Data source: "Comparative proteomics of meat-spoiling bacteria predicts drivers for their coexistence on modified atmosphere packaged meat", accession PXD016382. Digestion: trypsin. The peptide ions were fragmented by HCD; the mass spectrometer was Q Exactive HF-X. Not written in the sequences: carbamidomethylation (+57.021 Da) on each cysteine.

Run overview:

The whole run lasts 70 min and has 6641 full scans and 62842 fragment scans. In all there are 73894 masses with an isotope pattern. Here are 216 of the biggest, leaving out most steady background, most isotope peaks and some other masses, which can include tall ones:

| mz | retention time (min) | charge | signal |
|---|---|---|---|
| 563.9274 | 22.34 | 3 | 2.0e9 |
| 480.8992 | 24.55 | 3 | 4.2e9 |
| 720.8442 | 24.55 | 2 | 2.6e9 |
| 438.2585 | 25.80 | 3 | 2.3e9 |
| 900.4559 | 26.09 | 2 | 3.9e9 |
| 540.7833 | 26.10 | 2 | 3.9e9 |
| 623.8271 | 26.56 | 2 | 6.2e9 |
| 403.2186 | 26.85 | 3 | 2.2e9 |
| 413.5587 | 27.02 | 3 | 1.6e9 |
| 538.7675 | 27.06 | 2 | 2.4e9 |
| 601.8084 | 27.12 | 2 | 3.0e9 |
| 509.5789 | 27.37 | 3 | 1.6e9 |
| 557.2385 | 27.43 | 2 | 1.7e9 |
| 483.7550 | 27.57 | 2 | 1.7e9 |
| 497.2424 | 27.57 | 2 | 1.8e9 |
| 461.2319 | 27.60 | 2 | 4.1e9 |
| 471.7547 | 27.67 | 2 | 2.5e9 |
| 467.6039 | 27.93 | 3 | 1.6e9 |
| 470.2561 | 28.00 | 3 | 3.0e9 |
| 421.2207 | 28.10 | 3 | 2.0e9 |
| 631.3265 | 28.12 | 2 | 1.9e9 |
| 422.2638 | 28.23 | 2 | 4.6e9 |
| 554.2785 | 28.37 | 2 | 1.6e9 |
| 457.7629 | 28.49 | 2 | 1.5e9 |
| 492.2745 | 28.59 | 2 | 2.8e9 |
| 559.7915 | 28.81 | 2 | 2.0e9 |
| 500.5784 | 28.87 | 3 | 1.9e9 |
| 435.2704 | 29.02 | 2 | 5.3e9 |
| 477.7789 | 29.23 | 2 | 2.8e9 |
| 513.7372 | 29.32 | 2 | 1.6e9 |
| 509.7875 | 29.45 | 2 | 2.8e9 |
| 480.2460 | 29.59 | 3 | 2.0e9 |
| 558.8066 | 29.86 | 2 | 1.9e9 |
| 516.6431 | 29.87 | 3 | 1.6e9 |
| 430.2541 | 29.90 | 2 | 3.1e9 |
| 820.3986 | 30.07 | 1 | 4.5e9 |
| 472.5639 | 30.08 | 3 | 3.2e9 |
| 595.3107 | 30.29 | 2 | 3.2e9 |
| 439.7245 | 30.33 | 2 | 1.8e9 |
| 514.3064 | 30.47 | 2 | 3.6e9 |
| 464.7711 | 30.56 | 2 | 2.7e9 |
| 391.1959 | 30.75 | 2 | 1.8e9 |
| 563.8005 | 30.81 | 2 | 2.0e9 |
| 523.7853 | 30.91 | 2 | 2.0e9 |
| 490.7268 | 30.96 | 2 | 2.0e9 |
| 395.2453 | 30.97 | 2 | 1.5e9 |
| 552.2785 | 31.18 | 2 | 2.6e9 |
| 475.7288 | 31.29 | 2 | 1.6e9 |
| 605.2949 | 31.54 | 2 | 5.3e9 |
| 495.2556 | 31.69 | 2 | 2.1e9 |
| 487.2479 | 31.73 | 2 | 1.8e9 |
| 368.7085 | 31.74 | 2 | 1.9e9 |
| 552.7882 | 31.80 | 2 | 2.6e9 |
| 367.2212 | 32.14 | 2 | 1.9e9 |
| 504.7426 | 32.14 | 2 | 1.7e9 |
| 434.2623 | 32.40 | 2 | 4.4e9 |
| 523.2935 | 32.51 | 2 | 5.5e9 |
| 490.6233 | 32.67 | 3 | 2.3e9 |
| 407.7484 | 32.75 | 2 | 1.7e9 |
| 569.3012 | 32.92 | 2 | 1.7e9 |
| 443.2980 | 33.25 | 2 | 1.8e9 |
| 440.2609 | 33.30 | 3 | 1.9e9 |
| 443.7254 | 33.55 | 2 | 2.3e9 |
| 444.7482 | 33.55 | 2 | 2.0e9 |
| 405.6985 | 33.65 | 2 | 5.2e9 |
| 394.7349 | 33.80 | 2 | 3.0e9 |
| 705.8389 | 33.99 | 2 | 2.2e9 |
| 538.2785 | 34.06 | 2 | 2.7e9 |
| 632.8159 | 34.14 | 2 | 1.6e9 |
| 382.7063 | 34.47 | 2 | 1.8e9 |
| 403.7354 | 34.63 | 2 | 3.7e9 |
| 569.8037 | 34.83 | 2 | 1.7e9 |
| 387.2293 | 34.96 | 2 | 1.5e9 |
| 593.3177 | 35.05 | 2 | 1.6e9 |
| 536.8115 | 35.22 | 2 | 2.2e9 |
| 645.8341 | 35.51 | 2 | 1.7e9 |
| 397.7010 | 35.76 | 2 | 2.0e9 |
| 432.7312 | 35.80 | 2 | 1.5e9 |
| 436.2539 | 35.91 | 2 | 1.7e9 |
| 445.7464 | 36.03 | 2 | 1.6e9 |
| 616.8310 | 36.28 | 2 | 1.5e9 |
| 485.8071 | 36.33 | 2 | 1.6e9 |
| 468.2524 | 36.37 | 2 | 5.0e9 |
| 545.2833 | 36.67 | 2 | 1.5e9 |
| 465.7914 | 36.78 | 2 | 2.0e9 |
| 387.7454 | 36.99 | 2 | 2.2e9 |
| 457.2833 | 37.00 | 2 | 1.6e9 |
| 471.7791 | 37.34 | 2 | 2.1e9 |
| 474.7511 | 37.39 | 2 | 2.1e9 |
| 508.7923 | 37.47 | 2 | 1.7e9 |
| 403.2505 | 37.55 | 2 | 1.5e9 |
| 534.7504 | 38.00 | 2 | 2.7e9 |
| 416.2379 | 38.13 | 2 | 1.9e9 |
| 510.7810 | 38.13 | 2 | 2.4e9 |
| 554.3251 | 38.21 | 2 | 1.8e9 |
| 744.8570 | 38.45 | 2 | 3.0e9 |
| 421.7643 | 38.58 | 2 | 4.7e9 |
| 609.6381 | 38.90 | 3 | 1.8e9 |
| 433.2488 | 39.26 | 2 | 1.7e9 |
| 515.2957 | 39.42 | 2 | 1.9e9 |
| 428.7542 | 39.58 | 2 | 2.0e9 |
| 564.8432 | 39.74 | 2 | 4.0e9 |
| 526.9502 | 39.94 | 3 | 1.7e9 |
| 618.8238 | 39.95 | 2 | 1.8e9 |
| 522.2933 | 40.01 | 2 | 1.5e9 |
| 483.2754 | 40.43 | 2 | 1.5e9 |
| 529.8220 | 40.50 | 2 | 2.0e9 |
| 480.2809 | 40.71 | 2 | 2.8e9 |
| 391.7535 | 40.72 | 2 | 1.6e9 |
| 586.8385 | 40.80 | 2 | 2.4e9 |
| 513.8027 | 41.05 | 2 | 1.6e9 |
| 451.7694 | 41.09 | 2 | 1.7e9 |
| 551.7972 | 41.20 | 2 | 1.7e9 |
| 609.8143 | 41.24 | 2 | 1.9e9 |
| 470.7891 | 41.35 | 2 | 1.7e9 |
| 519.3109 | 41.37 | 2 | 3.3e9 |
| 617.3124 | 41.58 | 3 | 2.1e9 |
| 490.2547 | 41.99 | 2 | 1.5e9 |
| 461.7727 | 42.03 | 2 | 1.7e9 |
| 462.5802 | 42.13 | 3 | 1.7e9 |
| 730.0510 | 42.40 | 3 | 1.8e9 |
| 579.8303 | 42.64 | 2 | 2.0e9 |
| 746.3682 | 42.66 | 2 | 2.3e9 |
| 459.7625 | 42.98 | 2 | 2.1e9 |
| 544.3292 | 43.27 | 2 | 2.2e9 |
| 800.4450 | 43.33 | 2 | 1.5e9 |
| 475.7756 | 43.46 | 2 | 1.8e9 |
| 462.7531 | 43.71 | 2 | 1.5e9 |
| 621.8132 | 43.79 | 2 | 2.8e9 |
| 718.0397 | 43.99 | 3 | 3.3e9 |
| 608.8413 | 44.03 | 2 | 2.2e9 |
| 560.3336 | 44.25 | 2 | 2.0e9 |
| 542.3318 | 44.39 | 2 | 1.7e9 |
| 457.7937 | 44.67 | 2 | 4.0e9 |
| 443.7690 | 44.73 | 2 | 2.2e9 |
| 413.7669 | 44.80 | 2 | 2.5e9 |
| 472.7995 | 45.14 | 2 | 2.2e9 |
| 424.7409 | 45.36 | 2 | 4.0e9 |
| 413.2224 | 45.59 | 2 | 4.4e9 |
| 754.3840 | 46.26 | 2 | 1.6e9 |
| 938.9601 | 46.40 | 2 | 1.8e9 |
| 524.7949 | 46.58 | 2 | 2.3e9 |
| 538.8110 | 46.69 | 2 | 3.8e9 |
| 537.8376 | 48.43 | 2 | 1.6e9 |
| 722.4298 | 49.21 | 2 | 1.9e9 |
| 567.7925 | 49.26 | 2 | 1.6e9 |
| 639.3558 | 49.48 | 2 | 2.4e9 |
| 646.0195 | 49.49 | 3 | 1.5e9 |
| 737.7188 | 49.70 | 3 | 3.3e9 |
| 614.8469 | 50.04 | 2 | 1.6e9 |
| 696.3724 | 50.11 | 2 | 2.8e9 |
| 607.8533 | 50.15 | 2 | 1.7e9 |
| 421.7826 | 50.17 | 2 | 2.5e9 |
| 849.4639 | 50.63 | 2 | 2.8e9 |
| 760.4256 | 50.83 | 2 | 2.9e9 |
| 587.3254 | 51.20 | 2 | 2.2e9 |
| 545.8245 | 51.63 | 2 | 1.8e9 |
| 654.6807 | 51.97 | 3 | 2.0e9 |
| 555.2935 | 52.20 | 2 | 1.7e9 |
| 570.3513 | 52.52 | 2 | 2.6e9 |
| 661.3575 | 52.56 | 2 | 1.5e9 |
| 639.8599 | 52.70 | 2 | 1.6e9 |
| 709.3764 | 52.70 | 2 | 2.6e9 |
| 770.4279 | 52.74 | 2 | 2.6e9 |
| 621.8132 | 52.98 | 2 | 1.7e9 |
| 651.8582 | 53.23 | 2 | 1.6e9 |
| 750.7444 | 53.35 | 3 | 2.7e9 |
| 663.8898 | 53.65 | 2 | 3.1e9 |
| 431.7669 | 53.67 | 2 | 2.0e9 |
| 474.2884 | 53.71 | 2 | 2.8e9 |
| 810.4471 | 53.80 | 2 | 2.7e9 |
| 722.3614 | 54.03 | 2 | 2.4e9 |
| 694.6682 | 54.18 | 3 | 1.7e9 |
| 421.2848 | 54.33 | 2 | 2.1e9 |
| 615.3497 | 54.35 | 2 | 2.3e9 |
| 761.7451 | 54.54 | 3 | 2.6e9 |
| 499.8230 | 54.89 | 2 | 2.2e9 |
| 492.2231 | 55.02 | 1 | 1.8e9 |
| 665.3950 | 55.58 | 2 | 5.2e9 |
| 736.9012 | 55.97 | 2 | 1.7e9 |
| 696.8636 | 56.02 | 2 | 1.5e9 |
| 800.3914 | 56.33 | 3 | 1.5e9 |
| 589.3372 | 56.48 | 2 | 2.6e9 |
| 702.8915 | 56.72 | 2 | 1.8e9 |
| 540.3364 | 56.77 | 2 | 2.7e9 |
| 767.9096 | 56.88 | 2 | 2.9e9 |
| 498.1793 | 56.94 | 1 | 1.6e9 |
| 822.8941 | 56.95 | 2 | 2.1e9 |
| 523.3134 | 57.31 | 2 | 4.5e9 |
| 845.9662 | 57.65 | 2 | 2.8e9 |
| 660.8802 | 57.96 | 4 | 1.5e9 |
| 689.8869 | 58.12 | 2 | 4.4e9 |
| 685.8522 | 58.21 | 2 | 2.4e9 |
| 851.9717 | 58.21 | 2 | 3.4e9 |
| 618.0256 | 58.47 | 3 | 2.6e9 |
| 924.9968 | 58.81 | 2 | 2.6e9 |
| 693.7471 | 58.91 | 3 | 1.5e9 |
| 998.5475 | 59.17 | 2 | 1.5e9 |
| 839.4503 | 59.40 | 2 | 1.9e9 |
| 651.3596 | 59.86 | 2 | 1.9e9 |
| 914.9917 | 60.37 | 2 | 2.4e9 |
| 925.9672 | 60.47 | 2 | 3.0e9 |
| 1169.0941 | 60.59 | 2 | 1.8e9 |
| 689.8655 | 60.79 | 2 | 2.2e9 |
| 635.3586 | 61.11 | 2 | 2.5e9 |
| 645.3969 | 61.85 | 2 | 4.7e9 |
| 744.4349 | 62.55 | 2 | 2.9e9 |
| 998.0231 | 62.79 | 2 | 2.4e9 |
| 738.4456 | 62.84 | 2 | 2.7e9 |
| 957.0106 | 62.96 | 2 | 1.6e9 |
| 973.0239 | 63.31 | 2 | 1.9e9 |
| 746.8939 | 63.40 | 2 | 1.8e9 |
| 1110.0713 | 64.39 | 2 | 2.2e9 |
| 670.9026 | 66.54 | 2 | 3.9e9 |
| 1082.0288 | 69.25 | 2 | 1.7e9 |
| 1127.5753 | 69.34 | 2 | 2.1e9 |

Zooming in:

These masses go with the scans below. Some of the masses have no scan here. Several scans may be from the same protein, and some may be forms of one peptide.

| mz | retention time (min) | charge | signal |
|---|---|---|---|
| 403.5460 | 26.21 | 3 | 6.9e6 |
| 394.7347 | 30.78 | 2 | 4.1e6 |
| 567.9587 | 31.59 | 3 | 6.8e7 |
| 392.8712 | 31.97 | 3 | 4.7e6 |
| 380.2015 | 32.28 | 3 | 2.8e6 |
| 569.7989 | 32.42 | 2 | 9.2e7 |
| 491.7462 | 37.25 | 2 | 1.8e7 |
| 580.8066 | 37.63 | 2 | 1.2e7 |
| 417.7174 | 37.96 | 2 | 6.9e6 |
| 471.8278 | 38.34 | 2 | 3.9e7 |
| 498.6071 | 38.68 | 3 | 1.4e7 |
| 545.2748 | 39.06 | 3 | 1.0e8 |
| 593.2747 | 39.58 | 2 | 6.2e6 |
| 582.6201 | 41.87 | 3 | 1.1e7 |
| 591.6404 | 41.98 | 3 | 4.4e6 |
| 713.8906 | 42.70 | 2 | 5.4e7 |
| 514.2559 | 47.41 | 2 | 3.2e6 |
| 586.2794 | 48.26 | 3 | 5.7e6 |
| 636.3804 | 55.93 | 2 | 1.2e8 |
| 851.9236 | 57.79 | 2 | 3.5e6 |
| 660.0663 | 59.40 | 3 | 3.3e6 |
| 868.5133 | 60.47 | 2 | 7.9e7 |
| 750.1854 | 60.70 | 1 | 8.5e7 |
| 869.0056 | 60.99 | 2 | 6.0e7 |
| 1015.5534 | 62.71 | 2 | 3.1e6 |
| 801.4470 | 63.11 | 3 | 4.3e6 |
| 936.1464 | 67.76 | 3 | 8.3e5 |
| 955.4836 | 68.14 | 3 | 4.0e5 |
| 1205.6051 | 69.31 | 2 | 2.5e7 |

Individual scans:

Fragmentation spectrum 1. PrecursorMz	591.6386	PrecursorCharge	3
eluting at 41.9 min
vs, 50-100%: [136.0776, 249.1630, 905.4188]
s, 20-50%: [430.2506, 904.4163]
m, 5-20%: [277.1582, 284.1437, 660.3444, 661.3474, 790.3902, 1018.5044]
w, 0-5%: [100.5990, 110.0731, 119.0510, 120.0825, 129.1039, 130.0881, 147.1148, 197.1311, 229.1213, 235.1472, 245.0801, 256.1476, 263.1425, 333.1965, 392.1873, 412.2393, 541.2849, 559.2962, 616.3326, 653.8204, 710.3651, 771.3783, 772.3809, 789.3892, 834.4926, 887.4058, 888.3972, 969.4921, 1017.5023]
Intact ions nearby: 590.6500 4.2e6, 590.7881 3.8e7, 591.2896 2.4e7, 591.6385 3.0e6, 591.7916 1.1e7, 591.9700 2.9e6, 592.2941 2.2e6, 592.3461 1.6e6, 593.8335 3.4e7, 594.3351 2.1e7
Candidate peptides:
* (pyro)-QLELEAHPEGGYYKR | low
Protein: Cupin domain-containing protein (RAK27_03940, A0AAW9JYM2), if the peptide is right
Explained peaks:
- 110.0731: imm H
- 136.0776: imm Y
- 197.1311: a2
- 653.8204: y11 2+
- 710.3651: y12 2+
- 969.4921: y8

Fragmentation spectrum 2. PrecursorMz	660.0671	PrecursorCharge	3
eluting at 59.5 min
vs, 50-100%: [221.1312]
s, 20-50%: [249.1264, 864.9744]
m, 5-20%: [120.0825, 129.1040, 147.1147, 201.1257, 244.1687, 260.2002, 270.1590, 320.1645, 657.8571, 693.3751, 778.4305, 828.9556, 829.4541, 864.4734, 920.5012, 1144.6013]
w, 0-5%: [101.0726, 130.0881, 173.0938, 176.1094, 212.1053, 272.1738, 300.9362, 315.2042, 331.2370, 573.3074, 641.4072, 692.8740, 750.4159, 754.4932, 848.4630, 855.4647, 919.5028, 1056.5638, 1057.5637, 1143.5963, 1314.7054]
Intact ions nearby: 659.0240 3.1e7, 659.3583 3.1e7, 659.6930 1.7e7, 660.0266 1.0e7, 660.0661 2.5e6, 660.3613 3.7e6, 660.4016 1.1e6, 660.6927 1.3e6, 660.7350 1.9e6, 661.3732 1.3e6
Candidate peptides:
* IKLGLDLAN(deam)GEVLQAVVPK | very low
Protein: Cupin domain-containing protein (RAK27_03940, A0AAW9JYM2), if the peptide is right
Explained peaks:
- 130.0881: y1-NH3
- 147.1147: y1
- 244.1687: y2
- 641.4072: y6
- 754.4932: y7

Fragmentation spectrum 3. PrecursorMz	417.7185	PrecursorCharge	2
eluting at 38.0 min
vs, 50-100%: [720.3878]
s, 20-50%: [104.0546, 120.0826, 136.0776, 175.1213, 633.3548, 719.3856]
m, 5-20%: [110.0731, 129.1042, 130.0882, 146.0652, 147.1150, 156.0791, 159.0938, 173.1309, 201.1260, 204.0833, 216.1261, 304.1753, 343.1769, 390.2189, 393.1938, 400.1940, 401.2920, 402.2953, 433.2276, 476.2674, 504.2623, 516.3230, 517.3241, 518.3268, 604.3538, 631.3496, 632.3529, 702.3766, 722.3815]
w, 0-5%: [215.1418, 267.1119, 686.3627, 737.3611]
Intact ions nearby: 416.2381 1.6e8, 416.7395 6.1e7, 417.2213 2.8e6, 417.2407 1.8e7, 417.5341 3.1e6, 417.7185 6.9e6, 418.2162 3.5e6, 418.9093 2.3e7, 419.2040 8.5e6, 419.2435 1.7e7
Candidate peptides: unassigned

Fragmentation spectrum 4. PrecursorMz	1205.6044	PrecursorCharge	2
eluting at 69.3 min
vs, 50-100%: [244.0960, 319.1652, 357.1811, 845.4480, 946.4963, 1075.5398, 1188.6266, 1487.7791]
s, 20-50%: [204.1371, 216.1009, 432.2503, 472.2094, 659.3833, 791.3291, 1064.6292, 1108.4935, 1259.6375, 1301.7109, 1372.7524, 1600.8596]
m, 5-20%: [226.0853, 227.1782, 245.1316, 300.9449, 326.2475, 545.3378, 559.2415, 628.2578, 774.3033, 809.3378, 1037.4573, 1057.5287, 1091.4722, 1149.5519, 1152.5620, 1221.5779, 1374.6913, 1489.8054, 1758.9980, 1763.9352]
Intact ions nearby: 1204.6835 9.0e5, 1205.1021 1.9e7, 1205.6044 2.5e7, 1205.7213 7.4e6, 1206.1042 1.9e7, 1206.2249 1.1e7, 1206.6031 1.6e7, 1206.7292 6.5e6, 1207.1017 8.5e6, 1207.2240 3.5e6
Candidate peptides:
* NELDSSYLDALLETGENLIDGK via the M+1 peak | very high
Protein: Class I SAM-dependent methyltransferase (RAK27_16390, A0AAW9JX71)
Explained peaks:
- 204.1371: y2
- 216.1009: a2
- 226.0853: b2-H2O
- 227.1782: int. LL
- 244.0960: b2
- 319.1652: y3
- 357.1811: b3
- 432.2503: y4
- 472.2094: b4
- 545.3378: y5
- 559.2415: b5
- 659.3833: y6
- 791.3291: b7-H2O
- 809.3378: b7
- 845.4480: y8
- 946.4963: y9
- 1037.4573: b9
- 1057.5287: y10-H2O
- 1075.5398: y10
- 1091.4722: b10-NH3
- 1108.4935: b10
- 1188.6266: y11
- 1221.5779: b11
- 1301.7109: y12
- 1372.7524: y13
- 1487.7791: y14
- 1600.8596: y15
- 1763.9352: y16

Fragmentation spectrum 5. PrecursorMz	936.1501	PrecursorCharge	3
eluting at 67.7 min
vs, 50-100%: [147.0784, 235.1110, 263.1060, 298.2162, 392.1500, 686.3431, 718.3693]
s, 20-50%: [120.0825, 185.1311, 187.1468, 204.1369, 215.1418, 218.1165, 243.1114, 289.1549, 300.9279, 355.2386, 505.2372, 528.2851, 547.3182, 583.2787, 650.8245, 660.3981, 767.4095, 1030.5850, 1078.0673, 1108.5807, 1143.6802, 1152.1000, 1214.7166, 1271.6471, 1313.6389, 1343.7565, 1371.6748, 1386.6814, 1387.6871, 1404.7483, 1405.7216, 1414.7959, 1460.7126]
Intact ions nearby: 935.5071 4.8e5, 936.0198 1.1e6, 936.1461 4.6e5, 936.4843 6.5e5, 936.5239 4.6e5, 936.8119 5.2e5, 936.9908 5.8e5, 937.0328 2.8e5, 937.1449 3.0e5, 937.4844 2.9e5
Candidate peptides:
* DFELFTQAELLLDYPN(deam)HQEIIEK | moderate
* DFELFTQAELLLDYPNHQ(deam)EIIEK | very low
Same sequence; the site is what is uncertain.
Protein: Cupin domain-containing protein (RAK27_03940, A0AAW9JYM2), if the peptide is right
Explained peaks, taking the likeliest candidate:
- 120.0825: imm F
- 235.1110: a2
- 263.1060: b2
- 392.1500: b3
- 505.2372: b4
- 1078.0673: y18 2+
- 1108.5807: y9
- 1271.6471: y10
- 1386.6814: y11
- 1387.6871: y11 13C

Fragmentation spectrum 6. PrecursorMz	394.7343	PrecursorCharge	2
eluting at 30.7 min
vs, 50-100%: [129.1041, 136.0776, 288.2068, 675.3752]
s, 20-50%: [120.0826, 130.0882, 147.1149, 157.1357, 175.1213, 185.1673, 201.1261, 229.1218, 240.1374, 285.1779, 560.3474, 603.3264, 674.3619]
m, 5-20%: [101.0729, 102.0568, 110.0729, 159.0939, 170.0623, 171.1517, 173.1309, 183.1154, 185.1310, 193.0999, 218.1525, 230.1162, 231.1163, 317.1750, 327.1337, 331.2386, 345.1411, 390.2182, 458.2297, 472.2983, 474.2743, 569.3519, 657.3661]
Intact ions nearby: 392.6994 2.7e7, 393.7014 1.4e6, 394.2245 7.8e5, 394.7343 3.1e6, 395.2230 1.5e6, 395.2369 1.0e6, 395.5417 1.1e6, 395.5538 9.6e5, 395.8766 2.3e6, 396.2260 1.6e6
Candidate peptides:
* DLTQLAK | moderate
Explained peaks:
- 101.0729: imm Q
- 129.1041: y1-H2O
- 130.0882: y1-NH3
- 147.1149: y1
- 201.1261: a2
- 218.1525: y2
- 229.1218: b2
- 331.2386: y3
- 458.2297: b4
- 560.3474: y5

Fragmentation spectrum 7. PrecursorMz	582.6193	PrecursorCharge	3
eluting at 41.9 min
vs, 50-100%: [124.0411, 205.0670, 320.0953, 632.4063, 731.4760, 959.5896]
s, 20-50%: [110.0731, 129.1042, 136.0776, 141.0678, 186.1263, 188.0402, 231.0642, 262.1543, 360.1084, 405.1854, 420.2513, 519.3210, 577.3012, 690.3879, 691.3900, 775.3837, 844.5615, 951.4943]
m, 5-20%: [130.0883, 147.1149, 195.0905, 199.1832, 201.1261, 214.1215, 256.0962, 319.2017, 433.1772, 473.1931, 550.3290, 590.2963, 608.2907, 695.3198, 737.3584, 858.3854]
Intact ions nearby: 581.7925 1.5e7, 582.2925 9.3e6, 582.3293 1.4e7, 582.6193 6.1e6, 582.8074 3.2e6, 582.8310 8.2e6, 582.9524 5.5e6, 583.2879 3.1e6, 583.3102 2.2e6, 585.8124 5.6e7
Candidate peptides:
* HGINADSYLGHFEASK | high
Protein: Tyrosine-tyramine antiporter (tyrP, A0AAW9JZ77)
Explained peaks:
- 110.0731: imm H
- 129.1042: y1-H2O
- 130.0883: y1-NH3
- 136.0776: imm Y
- 147.1149: y1
- 195.0905: b2
- 608.2907: b6
- 695.3198: b7
- 775.3837: y7
- 858.3854: b8
Probably mixed in: GM(ox)DIVIVTTAK, charge 2, m/z 582.33; its peaks: b2 205.0670, y3 319.2017, b3 320.0953, y4 420.2513, y5 519.3210, y6 632.4063, y7 731.4760, y8 844.5615, y9 959.5896

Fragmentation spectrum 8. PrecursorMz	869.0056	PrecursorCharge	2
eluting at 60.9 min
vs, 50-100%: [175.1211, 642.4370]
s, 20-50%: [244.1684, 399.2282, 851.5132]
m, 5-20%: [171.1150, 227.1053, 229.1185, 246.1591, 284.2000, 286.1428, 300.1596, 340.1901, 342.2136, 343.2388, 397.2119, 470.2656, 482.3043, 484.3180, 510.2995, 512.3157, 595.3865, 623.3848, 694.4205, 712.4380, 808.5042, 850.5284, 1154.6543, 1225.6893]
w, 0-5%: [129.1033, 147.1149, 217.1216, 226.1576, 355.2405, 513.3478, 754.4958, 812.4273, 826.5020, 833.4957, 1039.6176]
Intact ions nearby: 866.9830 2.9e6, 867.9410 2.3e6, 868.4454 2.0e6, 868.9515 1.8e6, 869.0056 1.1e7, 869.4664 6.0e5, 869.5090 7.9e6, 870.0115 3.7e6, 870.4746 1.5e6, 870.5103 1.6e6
Candidate peptides:
* LGLDLAN(deam)GEVLQAVVPK | very high
Protein: Cupin domain-containing protein (RAK27_03940, A0AAW9JYM2)
Explained peaks:
- 129.1033: y1-H2O
- 147.1149: y1
- 171.1150: b2
- 226.1576: y2-H2O
- 244.1684: y2
- 284.2000: b3
- 286.1428: int. GLD
- 300.1596: int. DLA
- 343.2388: y3
- 399.2282: b4
- 470.2656: int. EVLQ
- 484.3180: a5
- 512.3157: b5
- 513.3478: y5
- 754.4958: y7
- 1039.6176: y10
- 1154.6543: y11
- 1225.6893: y12

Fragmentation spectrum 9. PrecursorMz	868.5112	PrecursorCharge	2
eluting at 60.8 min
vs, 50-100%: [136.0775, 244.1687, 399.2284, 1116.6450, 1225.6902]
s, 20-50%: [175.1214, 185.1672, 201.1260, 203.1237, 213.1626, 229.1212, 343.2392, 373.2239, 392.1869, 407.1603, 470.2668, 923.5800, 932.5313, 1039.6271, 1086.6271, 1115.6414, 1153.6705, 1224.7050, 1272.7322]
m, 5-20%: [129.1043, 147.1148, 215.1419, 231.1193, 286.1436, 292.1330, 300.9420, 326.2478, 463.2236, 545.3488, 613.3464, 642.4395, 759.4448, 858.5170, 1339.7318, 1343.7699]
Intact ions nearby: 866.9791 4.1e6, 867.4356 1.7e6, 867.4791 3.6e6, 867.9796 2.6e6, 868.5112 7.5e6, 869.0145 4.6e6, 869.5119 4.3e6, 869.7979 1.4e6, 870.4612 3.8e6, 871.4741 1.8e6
Relative to scan 8, this peptide measures about 0.99 Da lighter. Shared peaks include that scan's b4, y1, y2, y3 and y10. Moved by the same mass: scan 8's y11 to 1153.6705, y12 to 1224.7050.
Candidate peptides:
* LGLDLANGEVLQAVVPK | high
Protein: Cupin domain-containing protein (RAK27_03940, A0AAW9JYM2)
Explained peaks:
- 129.1043: y1-H2O
- 147.1148: y1
- 244.1687: y2
- 286.1436: int. GLD
- 343.2392: y3
- 399.2284: b4
- 470.2668: int. EVLQ
- 1039.6271: y10
- 1153.6705: y11
- 1224.7050: y12

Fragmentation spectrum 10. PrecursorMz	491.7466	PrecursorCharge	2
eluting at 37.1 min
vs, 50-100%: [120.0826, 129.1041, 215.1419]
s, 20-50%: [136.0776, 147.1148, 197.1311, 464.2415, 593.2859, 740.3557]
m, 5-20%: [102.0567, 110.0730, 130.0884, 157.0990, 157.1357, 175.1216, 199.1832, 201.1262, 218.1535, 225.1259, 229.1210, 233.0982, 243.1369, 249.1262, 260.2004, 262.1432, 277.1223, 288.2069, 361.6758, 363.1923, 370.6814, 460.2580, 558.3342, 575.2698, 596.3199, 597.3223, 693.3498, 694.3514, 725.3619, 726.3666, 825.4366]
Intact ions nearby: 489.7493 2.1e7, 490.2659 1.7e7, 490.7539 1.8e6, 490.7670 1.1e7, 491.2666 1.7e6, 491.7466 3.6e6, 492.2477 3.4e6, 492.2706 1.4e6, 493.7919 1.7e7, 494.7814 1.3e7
Candidate peptides:
* ELFETTDK | very high
Protein: Cupin domain-containing protein (RAK27_03940, A0AAW9JYM2)
Explained peaks:
- 102.0567: a1
- 120.0826: imm F
- 129.1041: y1-H2O
- 130.0884: y1-NH3
- 147.1148: y1
- 215.1419: a2
- 225.1259: b2-H2O
- 243.1369: b2
- 249.1262: int. FE-CO
- 262.1432: y2
- 277.1223: int. FE
- 361.6758: y6-H2O 2+
- 363.1923: y3
- 370.6814: y6 2+
- 464.2415: y4
- 575.2698: y5-H2O
- 593.2859: y5
- 740.3557: y6

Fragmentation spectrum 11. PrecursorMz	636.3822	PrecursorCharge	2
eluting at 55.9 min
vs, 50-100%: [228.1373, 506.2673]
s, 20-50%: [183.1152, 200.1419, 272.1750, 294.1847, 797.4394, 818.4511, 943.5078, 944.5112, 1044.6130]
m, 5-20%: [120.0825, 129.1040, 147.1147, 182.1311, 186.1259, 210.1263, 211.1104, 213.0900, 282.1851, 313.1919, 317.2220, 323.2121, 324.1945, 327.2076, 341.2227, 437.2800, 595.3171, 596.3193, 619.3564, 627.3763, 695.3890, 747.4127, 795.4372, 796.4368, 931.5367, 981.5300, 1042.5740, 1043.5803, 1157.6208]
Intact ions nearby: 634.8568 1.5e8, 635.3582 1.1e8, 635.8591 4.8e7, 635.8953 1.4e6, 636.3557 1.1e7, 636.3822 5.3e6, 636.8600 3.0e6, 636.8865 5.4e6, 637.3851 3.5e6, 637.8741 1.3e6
Candidate peptides:
* QVLLAQIPDFK | very high
Protein: Class I SAM-dependent methyltransferase (RAK27_16390, A0AAW9JX71)
Explained peaks:
- 120.0825: imm F
- 129.1040: y1-H2O
- 147.1147: y1
- 200.1419: a2
- 210.1263: b2-H2O
- 211.1104: b2-NH3
- 213.0900: int. PD
- 228.1373: b2
- 294.1847: y2
- 313.1919: int. LAQ
- 323.2121: b3-H2O
- 324.1945: b3-NH3
- 341.2227: b3
- 437.2800: b4-NH3
- 506.2673: y4
- 619.3564: y5
- 627.3763: precursor-H2O 2+
- 747.4127: y6
- 818.4511: y7
- 931.5367: y8
- 1044.6130: y9

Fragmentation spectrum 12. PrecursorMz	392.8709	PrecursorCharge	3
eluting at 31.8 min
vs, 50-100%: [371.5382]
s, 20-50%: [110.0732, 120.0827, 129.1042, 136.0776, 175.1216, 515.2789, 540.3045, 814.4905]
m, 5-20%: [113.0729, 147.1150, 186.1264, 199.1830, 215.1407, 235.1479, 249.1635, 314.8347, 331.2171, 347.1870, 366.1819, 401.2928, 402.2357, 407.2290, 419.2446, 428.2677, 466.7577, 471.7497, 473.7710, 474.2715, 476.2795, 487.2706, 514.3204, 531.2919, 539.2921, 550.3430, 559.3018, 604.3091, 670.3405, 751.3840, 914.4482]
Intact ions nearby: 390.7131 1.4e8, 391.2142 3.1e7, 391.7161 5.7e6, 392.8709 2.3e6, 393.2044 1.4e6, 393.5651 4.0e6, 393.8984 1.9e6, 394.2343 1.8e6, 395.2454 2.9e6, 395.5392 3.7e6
Candidate peptides:
* M(ox)PEVERPFR | very high
Protein: Tyrosine-tyramine antiporter (tyrP, A0AAW9JZ77)
Explained peaks:
- 120.0827: imm F
- 175.1216: y1
- 371.5382: precursor-CH4SO 3+
- 402.2357: y6 2+
- 419.2446: y3
- 466.7577: y7 2+

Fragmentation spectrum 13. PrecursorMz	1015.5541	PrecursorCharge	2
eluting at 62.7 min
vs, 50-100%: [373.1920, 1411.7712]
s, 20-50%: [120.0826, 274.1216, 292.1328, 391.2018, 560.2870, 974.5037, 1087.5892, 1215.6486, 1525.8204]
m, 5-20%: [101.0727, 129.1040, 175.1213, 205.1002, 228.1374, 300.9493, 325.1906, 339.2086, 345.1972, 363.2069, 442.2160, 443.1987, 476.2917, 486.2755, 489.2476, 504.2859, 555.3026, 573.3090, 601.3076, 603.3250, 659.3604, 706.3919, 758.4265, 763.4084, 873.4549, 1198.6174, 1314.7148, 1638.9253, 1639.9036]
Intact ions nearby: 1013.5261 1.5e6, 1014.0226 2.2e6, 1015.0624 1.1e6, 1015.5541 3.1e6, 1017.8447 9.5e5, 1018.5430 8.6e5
Candidate peptides:
* GFSVINPVQITDVVANAER via the M+1 peak | very high
Protein: Cellobiose phosphorylase (RAK27_03965, A0AAW9K3J8)
Explained peaks:
- 101.0727: imm Q
- 120.0826: imm F
- 175.1213: y1
- 205.1002: b2
- 228.1374: int. IN
- 274.1216: b3-H2O
- 292.1328: b3
- 325.1906: int. INP
- 363.2069: a4
- 373.1920: b4-H2O
- 391.2018: b4
- 476.2917: a5
- 486.2755: b5-H2O
- 489.2476: y4
- 504.2859: b5
- 560.2870: y5
- 601.3076: b6-NH3
- 659.3604: y6
- 706.3919: y13 2+
- 758.4265: y7
- 763.4084: y14 2+
- 873.4549: y8
- 974.5037: y9
- 1087.5892: y10
- 1198.6174: y11-NH3
- 1215.6486: y11
- 1314.7148: y12
- 1411.7712: y13
- 1525.8204: y14

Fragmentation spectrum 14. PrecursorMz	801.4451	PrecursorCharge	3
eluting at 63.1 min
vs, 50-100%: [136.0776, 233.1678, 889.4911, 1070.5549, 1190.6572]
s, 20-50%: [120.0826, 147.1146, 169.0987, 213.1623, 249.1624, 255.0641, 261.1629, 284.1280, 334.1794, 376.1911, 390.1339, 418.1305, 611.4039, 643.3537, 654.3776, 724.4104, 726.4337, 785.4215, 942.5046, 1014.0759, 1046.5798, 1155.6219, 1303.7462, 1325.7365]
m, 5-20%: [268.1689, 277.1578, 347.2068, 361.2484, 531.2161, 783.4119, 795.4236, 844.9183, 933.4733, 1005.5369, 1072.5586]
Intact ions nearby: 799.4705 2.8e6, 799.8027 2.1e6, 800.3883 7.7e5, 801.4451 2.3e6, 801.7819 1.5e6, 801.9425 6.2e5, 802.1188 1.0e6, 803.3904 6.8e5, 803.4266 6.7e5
Candidate peptides:
* IFDPAVGTANLLSTIYN(deam)HLTLK | high
Protein: Class I SAM-dependent methyltransferase (RAK27_16390, A0AAW9JX71)
Explained peaks:
- 120.0826: imm F
- 136.0776: imm Y
- 147.1146: y1
- 169.0987: int. PA
- 233.1678: a2
- 249.1624: int. IY-CO
- 261.1629: b2
- 268.1689: int. PAV
- 277.1578: int. IY
- 284.1280: int. DPA
- 361.2484: y3
- 376.1911: b3
- 643.3537: b6
- 783.4119: b8-H2O
- 889.4911: y7
- 1014.0759: y19 2+
- 1190.6572: y10
- 1303.7462: y11

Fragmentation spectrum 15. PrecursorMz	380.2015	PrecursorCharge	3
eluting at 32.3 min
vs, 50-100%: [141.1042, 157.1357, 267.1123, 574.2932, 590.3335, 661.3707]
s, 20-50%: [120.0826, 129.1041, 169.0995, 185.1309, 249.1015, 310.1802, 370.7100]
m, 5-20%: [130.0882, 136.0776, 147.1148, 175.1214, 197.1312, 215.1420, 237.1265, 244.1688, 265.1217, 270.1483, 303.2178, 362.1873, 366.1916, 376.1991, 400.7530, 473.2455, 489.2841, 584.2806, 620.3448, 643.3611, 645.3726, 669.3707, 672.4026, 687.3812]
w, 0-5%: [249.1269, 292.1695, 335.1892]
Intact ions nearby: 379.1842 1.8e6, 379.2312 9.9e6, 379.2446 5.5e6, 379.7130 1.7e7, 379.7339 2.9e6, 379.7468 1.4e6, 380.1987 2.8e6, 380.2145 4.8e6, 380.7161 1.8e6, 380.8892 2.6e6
Candidate peptides:
* ELFETTDKR | high
Protein: Cupin domain-containing protein (RAK27_03940, A0AAW9JYM2)
Explained peaks:
- 120.0826: imm F
- 175.1214: y1
- 215.1420: a2
- 303.2178: y2
- 366.1916: y6-H2O 2+
- 620.3448: y5

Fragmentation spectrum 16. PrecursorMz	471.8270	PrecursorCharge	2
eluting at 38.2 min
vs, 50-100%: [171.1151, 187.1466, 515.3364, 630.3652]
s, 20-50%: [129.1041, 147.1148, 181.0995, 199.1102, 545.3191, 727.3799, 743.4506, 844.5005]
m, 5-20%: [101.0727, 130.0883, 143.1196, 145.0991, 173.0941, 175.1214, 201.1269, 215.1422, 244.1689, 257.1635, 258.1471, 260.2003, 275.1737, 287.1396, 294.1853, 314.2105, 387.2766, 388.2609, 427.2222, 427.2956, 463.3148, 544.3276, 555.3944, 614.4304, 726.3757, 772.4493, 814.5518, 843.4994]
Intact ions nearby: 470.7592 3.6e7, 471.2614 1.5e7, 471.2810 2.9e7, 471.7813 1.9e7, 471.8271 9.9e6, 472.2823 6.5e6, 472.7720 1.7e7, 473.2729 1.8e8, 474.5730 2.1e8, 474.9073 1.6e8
Candidate peptides:
* KSILLIQK | very high
Protein: Class I SAM-dependent methyltransferase (RAK27_16390, A0AAW9JX71)
Explained peaks:
- 101.0727: imm Q
- 129.1041: y1-H2O
- 130.0883: y1-NH3
- 147.1148: y1
- 199.1102: b2-NH3
- 257.1635: y2-H2O
- 258.1471: y2-NH3
- 275.1737: y2
- 388.2609: y3
- 463.3148: precursor-NH3 2+
- 555.3944: b5
- 614.4304: y5
- 814.5518: y7

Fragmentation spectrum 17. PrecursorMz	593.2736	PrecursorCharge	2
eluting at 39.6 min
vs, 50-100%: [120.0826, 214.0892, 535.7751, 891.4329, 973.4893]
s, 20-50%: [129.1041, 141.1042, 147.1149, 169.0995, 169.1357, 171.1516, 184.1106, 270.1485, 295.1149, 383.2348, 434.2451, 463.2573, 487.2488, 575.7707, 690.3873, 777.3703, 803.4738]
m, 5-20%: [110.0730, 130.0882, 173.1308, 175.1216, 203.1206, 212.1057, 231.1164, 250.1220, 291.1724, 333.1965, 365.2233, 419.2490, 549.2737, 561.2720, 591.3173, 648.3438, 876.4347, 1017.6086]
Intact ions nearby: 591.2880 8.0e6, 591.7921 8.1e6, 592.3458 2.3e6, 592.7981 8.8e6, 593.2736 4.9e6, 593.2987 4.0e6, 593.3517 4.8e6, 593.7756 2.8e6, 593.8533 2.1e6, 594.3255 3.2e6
Candidate peptides:
* FM(ox)NEVDTWK | very high
Protein: Class I SAM-dependent methyltransferase (RAK27_16390, A0AAW9JX71)
Explained peaks:
- 120.0826: imm F
- 129.1041: y1-H2O
- 130.0882: y1-NH3
- 147.1149: y1
- 231.1164: b2-CH4SO
- 295.1149: b2
- 333.1965: y2
- 434.2451: y3
- 549.2737: y4
- 561.2720: precursor-CH4SO 2+
- 648.3438: y5
- 891.4329: y7

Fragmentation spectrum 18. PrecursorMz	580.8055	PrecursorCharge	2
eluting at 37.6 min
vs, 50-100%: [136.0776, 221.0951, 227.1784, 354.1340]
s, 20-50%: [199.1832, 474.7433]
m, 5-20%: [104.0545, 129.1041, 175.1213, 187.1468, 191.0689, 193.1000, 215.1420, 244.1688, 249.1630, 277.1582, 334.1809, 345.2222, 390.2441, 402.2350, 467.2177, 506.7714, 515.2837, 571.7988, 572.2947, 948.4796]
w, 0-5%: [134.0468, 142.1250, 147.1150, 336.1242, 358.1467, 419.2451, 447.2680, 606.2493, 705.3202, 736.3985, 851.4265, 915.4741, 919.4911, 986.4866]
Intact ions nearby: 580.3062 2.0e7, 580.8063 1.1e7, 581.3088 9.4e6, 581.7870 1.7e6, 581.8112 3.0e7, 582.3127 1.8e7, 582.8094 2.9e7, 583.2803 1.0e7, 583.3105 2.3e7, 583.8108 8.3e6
Compared with scan 12, the neutral mass is about 15.99 Da lighter. Shared peaks include scan 12's y1, y3 and y6 2+.
Candidate peptides:
* MPEVERPFR | high
Protein: Tyrosine-tyramine antiporter (tyrP, A0AAW9JZ77)
Explained peaks:
- 104.0545: imm M
- 175.1213: y1
- 358.1467: b3
- 402.2350: y6 2+
- 419.2451: y3
- 506.7714: y8-NH3 2+
- 515.2837: y8 2+
- 571.7988: precursor-H2O 2+
- 572.2947: precursor-NH3 2+
- 915.4741: y7-NH3
- 986.4866: b8

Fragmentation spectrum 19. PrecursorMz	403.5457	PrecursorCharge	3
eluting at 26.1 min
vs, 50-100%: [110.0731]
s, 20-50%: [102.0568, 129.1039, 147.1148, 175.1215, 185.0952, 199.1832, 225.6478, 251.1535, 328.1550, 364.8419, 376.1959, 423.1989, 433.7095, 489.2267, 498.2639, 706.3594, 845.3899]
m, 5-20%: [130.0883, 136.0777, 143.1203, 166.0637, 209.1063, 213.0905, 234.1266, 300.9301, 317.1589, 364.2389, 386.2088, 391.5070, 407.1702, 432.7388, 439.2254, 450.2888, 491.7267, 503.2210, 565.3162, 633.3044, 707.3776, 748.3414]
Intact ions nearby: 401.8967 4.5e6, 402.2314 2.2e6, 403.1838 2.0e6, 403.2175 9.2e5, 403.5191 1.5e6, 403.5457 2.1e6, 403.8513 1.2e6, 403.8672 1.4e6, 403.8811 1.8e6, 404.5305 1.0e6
Candidate peptides:
* LLHPDGHYEK | very high
Protein: Cupin domain-containing protein (RAK27_03940, A0AAW9JYM2)
Explained peaks:
- 102.0568: imm E
- 110.0731: imm H
- 129.1039: y1-H2O
- 130.0883: y1-NH3
- 136.0777: imm Y
- 147.1148: y1
- 199.1832: a2
- 317.1589: y5 2+
- 328.1550: y8 3+
- 364.2389: b3
- 407.1702: int. HPDG
- 423.1989: y7 2+
- 439.2254: y3
- 491.7267: y8 2+
- 633.3044: y5
- 748.3414: y6
- 845.3899: y7

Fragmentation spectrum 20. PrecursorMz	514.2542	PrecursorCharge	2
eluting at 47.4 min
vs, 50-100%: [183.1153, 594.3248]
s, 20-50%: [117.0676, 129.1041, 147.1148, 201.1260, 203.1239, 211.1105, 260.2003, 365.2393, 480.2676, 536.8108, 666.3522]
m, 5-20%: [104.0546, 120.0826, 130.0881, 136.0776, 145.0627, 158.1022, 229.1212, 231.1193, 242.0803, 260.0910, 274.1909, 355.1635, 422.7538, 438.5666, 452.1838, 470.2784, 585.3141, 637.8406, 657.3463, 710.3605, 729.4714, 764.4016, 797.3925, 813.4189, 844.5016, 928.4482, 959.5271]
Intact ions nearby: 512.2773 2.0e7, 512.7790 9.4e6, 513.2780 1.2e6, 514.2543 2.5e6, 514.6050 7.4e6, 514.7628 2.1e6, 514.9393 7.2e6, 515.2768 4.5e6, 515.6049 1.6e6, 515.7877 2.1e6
Candidate peptides:
* MVSPGFDFK | low
Protein: Cupin domain-containing protein (RAK27_03940, A0AAW9JYM2), if the peptide is right
Explained peaks:
- 104.0546: imm M
- 120.0826: imm F
- 130.0881: y1-NH3
- 147.1148: y1
- 203.1239: a2
- 231.1193: b2
- 710.3605: y6
- 797.3925: y7

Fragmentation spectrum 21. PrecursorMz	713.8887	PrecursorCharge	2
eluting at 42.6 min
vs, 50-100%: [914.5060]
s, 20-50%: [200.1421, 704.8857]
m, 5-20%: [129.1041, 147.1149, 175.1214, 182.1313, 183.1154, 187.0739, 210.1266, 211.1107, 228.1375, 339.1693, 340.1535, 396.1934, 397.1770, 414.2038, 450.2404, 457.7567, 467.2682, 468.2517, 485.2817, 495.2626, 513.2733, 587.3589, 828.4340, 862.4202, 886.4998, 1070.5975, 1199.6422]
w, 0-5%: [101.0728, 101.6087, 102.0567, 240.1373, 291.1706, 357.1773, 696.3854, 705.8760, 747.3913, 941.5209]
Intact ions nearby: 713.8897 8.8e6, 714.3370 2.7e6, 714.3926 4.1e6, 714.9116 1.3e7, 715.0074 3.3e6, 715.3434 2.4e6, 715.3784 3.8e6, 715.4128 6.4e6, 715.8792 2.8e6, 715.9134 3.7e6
Candidate peptides:
* QVEGVPTEAVIER | very high
Protein: Class I SAM-dependent methyltransferase (RAK27_16390, A0AAW9JX71)
Explained peaks:
- 101.0728: a1
- 102.0567: imm E
- 175.1214: y1
- 187.0739: int. EG
- 200.1421: a2
- 210.1266: b2-H2O
- 211.1107: b2-NH3
- 228.1375: b2
- 339.1693: b3-H2O
- 340.1535: b3-NH3
- 357.1773: b3
- 396.1934: b4-H2O
- 397.1770: b4-NH3
- 414.2038: b4
- 457.7567: y8 2+
- 485.2817: a5
- 495.2626: b5-H2O
- 513.2733: b5
- 587.3589: y5
- 704.8857: precursor-H2O 2+
- 914.5060: y8
- 1070.5975: y10
- 1199.6422: y11

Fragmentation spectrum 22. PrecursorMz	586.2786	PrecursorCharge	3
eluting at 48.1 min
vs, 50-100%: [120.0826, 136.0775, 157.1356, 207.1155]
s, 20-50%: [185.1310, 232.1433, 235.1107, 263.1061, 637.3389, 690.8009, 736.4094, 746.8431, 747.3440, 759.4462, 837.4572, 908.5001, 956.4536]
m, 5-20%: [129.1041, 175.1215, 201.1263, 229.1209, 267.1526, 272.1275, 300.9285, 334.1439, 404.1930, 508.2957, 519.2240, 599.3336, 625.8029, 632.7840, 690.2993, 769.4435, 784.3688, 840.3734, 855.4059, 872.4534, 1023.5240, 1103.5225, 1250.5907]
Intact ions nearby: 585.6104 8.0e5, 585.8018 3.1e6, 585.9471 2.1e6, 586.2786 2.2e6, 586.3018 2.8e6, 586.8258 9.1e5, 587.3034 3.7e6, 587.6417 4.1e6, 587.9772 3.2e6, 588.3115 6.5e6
Candidate peptides:
* AYNGTFFTADEHIDR | very high
Protein: D-alanine aminotransferase (dat, A0A7Z8CYZ4)
Explained peaks:
- 120.0826: imm F
- 136.0775: imm Y
- 175.1215: y1
- 201.1263: int. ID-CO
- 207.1155: a2
- 229.1209: int. ID
- 235.1107: b2
- 625.8029: y10 2+
- 784.3688: y6
- 855.4059: y7
- 956.4536: y8
- 1103.5225: y9
- 1250.5907: y10
Probably mixed in: FDATVEVAYR, charge 2, m/z 585.80; its peaks: b2 263.1061, b3 334.1439, y4 508.2957, y5 637.3389, y6 736.4094, y7 837.4572, y8 908.5001, y9 1023.5240

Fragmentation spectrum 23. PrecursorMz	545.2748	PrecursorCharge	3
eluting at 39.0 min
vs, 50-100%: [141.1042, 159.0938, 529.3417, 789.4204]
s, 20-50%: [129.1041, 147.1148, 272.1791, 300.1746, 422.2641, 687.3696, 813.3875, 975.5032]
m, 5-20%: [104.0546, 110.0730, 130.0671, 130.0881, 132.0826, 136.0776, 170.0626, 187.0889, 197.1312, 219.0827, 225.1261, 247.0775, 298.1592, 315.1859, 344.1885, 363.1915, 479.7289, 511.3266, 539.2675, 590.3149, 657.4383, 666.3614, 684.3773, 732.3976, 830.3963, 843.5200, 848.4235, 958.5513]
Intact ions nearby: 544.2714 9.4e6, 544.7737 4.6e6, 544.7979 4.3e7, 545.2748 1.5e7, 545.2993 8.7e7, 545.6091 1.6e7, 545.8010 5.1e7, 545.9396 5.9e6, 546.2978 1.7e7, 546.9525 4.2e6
Candidate peptides:
* QLELEAHPEGGYYK | low
Protein: Cupin domain-containing protein (RAK27_03940, A0AAW9JYM2), if the peptide is right
Explained peaks:
- 110.0730: imm H
- 130.0881: y1-NH3
- 136.0776: imm Y
- 147.1148: y1
- 225.1261: b2-NH3
- 539.2675: precursor-H2O 3+
- 813.3875: y7

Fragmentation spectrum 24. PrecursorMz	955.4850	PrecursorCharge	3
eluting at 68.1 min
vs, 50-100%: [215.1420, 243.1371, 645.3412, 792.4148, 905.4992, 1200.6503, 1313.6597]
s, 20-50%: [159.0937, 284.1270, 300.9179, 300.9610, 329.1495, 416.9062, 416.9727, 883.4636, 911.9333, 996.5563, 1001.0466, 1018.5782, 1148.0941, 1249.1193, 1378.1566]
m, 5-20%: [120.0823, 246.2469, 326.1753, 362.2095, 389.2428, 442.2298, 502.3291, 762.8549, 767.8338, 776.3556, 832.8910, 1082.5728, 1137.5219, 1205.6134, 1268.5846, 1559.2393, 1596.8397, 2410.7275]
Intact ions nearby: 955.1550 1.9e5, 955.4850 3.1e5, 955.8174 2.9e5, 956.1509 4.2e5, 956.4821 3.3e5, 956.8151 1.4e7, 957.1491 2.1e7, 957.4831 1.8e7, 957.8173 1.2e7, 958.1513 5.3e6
Candidate peptides:
* VDNLQANHQM(ox)TPDAIGFIMSYIIEK | high
Protein: Class I SAM-dependent methyltransferase (RAK27_16390, A0AAW9JX71)
Explained peaks:
- 120.0823: imm F
- 284.1270: int. PDA
- 329.1495: b3
- 389.2428: y3
- 442.2298: b4
- 502.3291: y4
- 767.8338: b14-NH3 2+
- 776.3556: b14 2+
- 832.8910: b15 2+
- 883.4636: y7
- 996.5563: y8
- 1200.6503: y10
- 1268.5846: b11
- 1596.8397: y14

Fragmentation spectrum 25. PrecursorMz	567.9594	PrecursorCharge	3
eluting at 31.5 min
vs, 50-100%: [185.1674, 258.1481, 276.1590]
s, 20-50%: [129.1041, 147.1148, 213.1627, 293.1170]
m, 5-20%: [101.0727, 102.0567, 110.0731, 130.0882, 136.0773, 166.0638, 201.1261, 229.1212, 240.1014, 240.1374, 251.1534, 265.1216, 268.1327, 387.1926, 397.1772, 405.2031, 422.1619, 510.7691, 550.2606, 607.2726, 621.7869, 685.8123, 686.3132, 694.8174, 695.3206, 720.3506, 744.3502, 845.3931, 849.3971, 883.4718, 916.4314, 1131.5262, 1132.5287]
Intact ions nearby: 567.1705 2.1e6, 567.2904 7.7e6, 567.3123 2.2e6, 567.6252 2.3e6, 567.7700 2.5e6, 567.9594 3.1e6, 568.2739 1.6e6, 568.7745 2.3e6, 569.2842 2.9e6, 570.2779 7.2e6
Candidate peptides: unidentified

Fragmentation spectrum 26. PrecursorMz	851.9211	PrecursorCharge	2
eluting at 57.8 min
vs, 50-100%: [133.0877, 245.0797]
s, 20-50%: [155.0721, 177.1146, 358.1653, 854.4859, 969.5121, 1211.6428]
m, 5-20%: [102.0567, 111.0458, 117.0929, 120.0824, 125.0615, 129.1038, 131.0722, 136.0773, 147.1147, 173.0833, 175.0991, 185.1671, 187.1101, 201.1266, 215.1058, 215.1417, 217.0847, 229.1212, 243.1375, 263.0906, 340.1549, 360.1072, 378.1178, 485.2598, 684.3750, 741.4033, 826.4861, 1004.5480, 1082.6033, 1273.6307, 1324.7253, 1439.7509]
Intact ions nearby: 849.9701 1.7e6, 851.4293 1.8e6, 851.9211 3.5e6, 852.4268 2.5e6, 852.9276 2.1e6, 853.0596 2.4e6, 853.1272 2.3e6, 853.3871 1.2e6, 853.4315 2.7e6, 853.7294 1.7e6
Candidate peptides:
* GIRDELGIDIELDED via the M+1 peak | high
Explained peaks:
- 102.0567: imm E
- 245.0797: y2-H2O
- 263.0906: y2
- 340.1549: int. DEL-H2O
- 358.1653: int. DEL
- 360.1072: y3-H2O
- 378.1178: y3
- 485.2598: b9 2+
- 684.3750: b6
- 741.4033: b7
- 826.4861: a8
- 854.4859: b8
- 969.5121: b9
- 1082.6033: b10
- 1211.6428: b11
- 1324.7253: b12
- 1439.7509: b13

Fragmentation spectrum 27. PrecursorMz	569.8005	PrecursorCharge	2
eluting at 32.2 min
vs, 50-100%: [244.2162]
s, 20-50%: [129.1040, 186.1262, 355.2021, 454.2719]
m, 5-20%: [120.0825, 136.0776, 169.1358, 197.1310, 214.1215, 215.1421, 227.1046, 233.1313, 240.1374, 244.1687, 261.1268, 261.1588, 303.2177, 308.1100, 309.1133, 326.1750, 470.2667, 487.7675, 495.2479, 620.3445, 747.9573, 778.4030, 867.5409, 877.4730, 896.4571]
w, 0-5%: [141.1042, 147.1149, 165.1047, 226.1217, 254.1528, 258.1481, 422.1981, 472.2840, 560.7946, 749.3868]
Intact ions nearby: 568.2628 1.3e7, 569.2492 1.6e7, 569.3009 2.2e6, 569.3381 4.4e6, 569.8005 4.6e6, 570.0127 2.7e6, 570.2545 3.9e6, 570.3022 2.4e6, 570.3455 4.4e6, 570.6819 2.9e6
Candidate peptides:
* YPVSSTEINK via the M+1 peak | high
Explained peaks:
- 129.1040: y1-H2O
- 136.0776: imm Y
- 147.1149: y1
- 233.1313: a2
- 261.1268: b2
- 261.1588: y2
- 487.7675: y9 2+
- 778.4030: y7
- 877.4730: y8

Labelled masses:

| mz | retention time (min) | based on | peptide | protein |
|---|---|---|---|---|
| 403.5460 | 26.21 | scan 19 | LLHPDGHYEK | Cupin domain-containing protein (A0AAW9JYM2) |
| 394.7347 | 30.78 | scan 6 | DLTQLAK (uncertain) | - |
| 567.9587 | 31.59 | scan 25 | unknown | - |
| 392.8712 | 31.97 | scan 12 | M(ox)PEVERPFR | tyrP |
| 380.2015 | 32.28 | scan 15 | ELFETTDKR | Cupin domain-containing protein (A0AAW9JYM2) |
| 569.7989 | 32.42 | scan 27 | YPVSSTEINK via the M+1 peak | - |
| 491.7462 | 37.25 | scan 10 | ELFETTDK | Cupin domain-containing protein (A0AAW9JYM2) |
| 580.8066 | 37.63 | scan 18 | MPEVERPFR | tyrP |
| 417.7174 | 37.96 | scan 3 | unknown | - |
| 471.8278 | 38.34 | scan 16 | KSILLIQK | Class I SAM-dependent methyltransferase (A0AAW9JX71) |
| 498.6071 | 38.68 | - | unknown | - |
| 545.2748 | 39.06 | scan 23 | QLELEAHPEGGYYK (uncertain) | Cupin domain-containing protein (A0AAW9JYM2), if the peptide is right |
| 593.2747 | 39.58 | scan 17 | FM(ox)NEVDTWK | Class I SAM-dependent methyltransferase (A0AAW9JX71) |
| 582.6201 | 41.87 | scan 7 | HGINADSYLGHFEASK | tyrP |
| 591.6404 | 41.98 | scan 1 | (pyro)-QLELEAHPEGGYYKR (uncertain) | Cupin domain-containing protein (A0AAW9JYM2), if the peptide is right |
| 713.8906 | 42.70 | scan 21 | QVEGVPTEAVIER | Class I SAM-dependent methyltransferase (A0AAW9JX71) |
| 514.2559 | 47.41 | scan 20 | MVSPGFDFK (only a guess) | Cupin domain-containing protein (A0AAW9JYM2), if the peptide is right |
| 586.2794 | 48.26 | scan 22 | AYNGTFFTADEHIDR | dat |
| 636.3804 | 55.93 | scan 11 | QVLLAQIPDFK | Class I SAM-dependent methyltransferase (A0AAW9JX71) |
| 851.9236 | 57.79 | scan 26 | GIRDELGIDIELDED via the M+1 peak | - |
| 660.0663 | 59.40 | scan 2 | IKLGLDLAN(deam)GEVLQAVVPK (only a guess) | Cupin domain-containing protein (A0AAW9JYM2), if the peptide is right |
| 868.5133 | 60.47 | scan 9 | LGLDLANGEVLQAVVPK | Cupin domain-containing protein (A0AAW9JYM2) |
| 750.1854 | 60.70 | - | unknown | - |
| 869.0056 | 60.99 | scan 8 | LGLDLAN(deam)GEVLQAVVPK | Cupin domain-containing protein (A0AAW9JYM2) |
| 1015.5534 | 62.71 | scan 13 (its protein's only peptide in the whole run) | GFSVINPVQITDVVANAER via the M+1 peak | Cellobiose phosphorylase (A0AAW9K3J8) (rests on one peptide) |
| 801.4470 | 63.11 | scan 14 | IFDPAVGTANLLSTIYN(deam)HLTLK | Class I SAM-dependent methyltransferase (A0AAW9JX71) |
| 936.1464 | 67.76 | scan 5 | DFELFTQAELLLDYPN(deam)HQEIIEK (uncertain) | Cupin domain-containing protein (A0AAW9JYM2), if the peptide is right |
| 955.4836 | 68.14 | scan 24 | VDNLQANHQM(ox)TPDAIGFIMSYIIEK | Class I SAM-dependent methyltransferase (A0AAW9JX71) |
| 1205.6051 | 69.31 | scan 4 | NELDSSYLDALLETGENLIDGK via the M+1 peak | Class I SAM-dependent methyltransferase (A0AAW9JX71) |

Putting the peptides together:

- Scans 4, 11, 14, 16, 17, 21 and 24: 7 peptides of Class I SAM-dependent methyltransferase (RAK27_16390, A0AAW9JX71). These scans cover residues 22-43, 47-59, 91-115, 126-147, 288-295, 305-315 and 323-331 of its 335 residues.
- Scans 7, 12 and 18: 2 peptides of Tyrosine-tyramine antiporter (tyrP, A0AAW9JZ77). These scans cover residues 174-189 and 389-397 of its 473 residues.
- Scans 8, 9, 10, 15 and 19: 4 peptides of Cupin domain-containing protein (RAK27_03940, A0AAW9JYM2). These scans cover residues 32-40, 81-90 and 93-109 of its 169 residues. Scans 1, 2, 5, 20 and 23 may belong here too.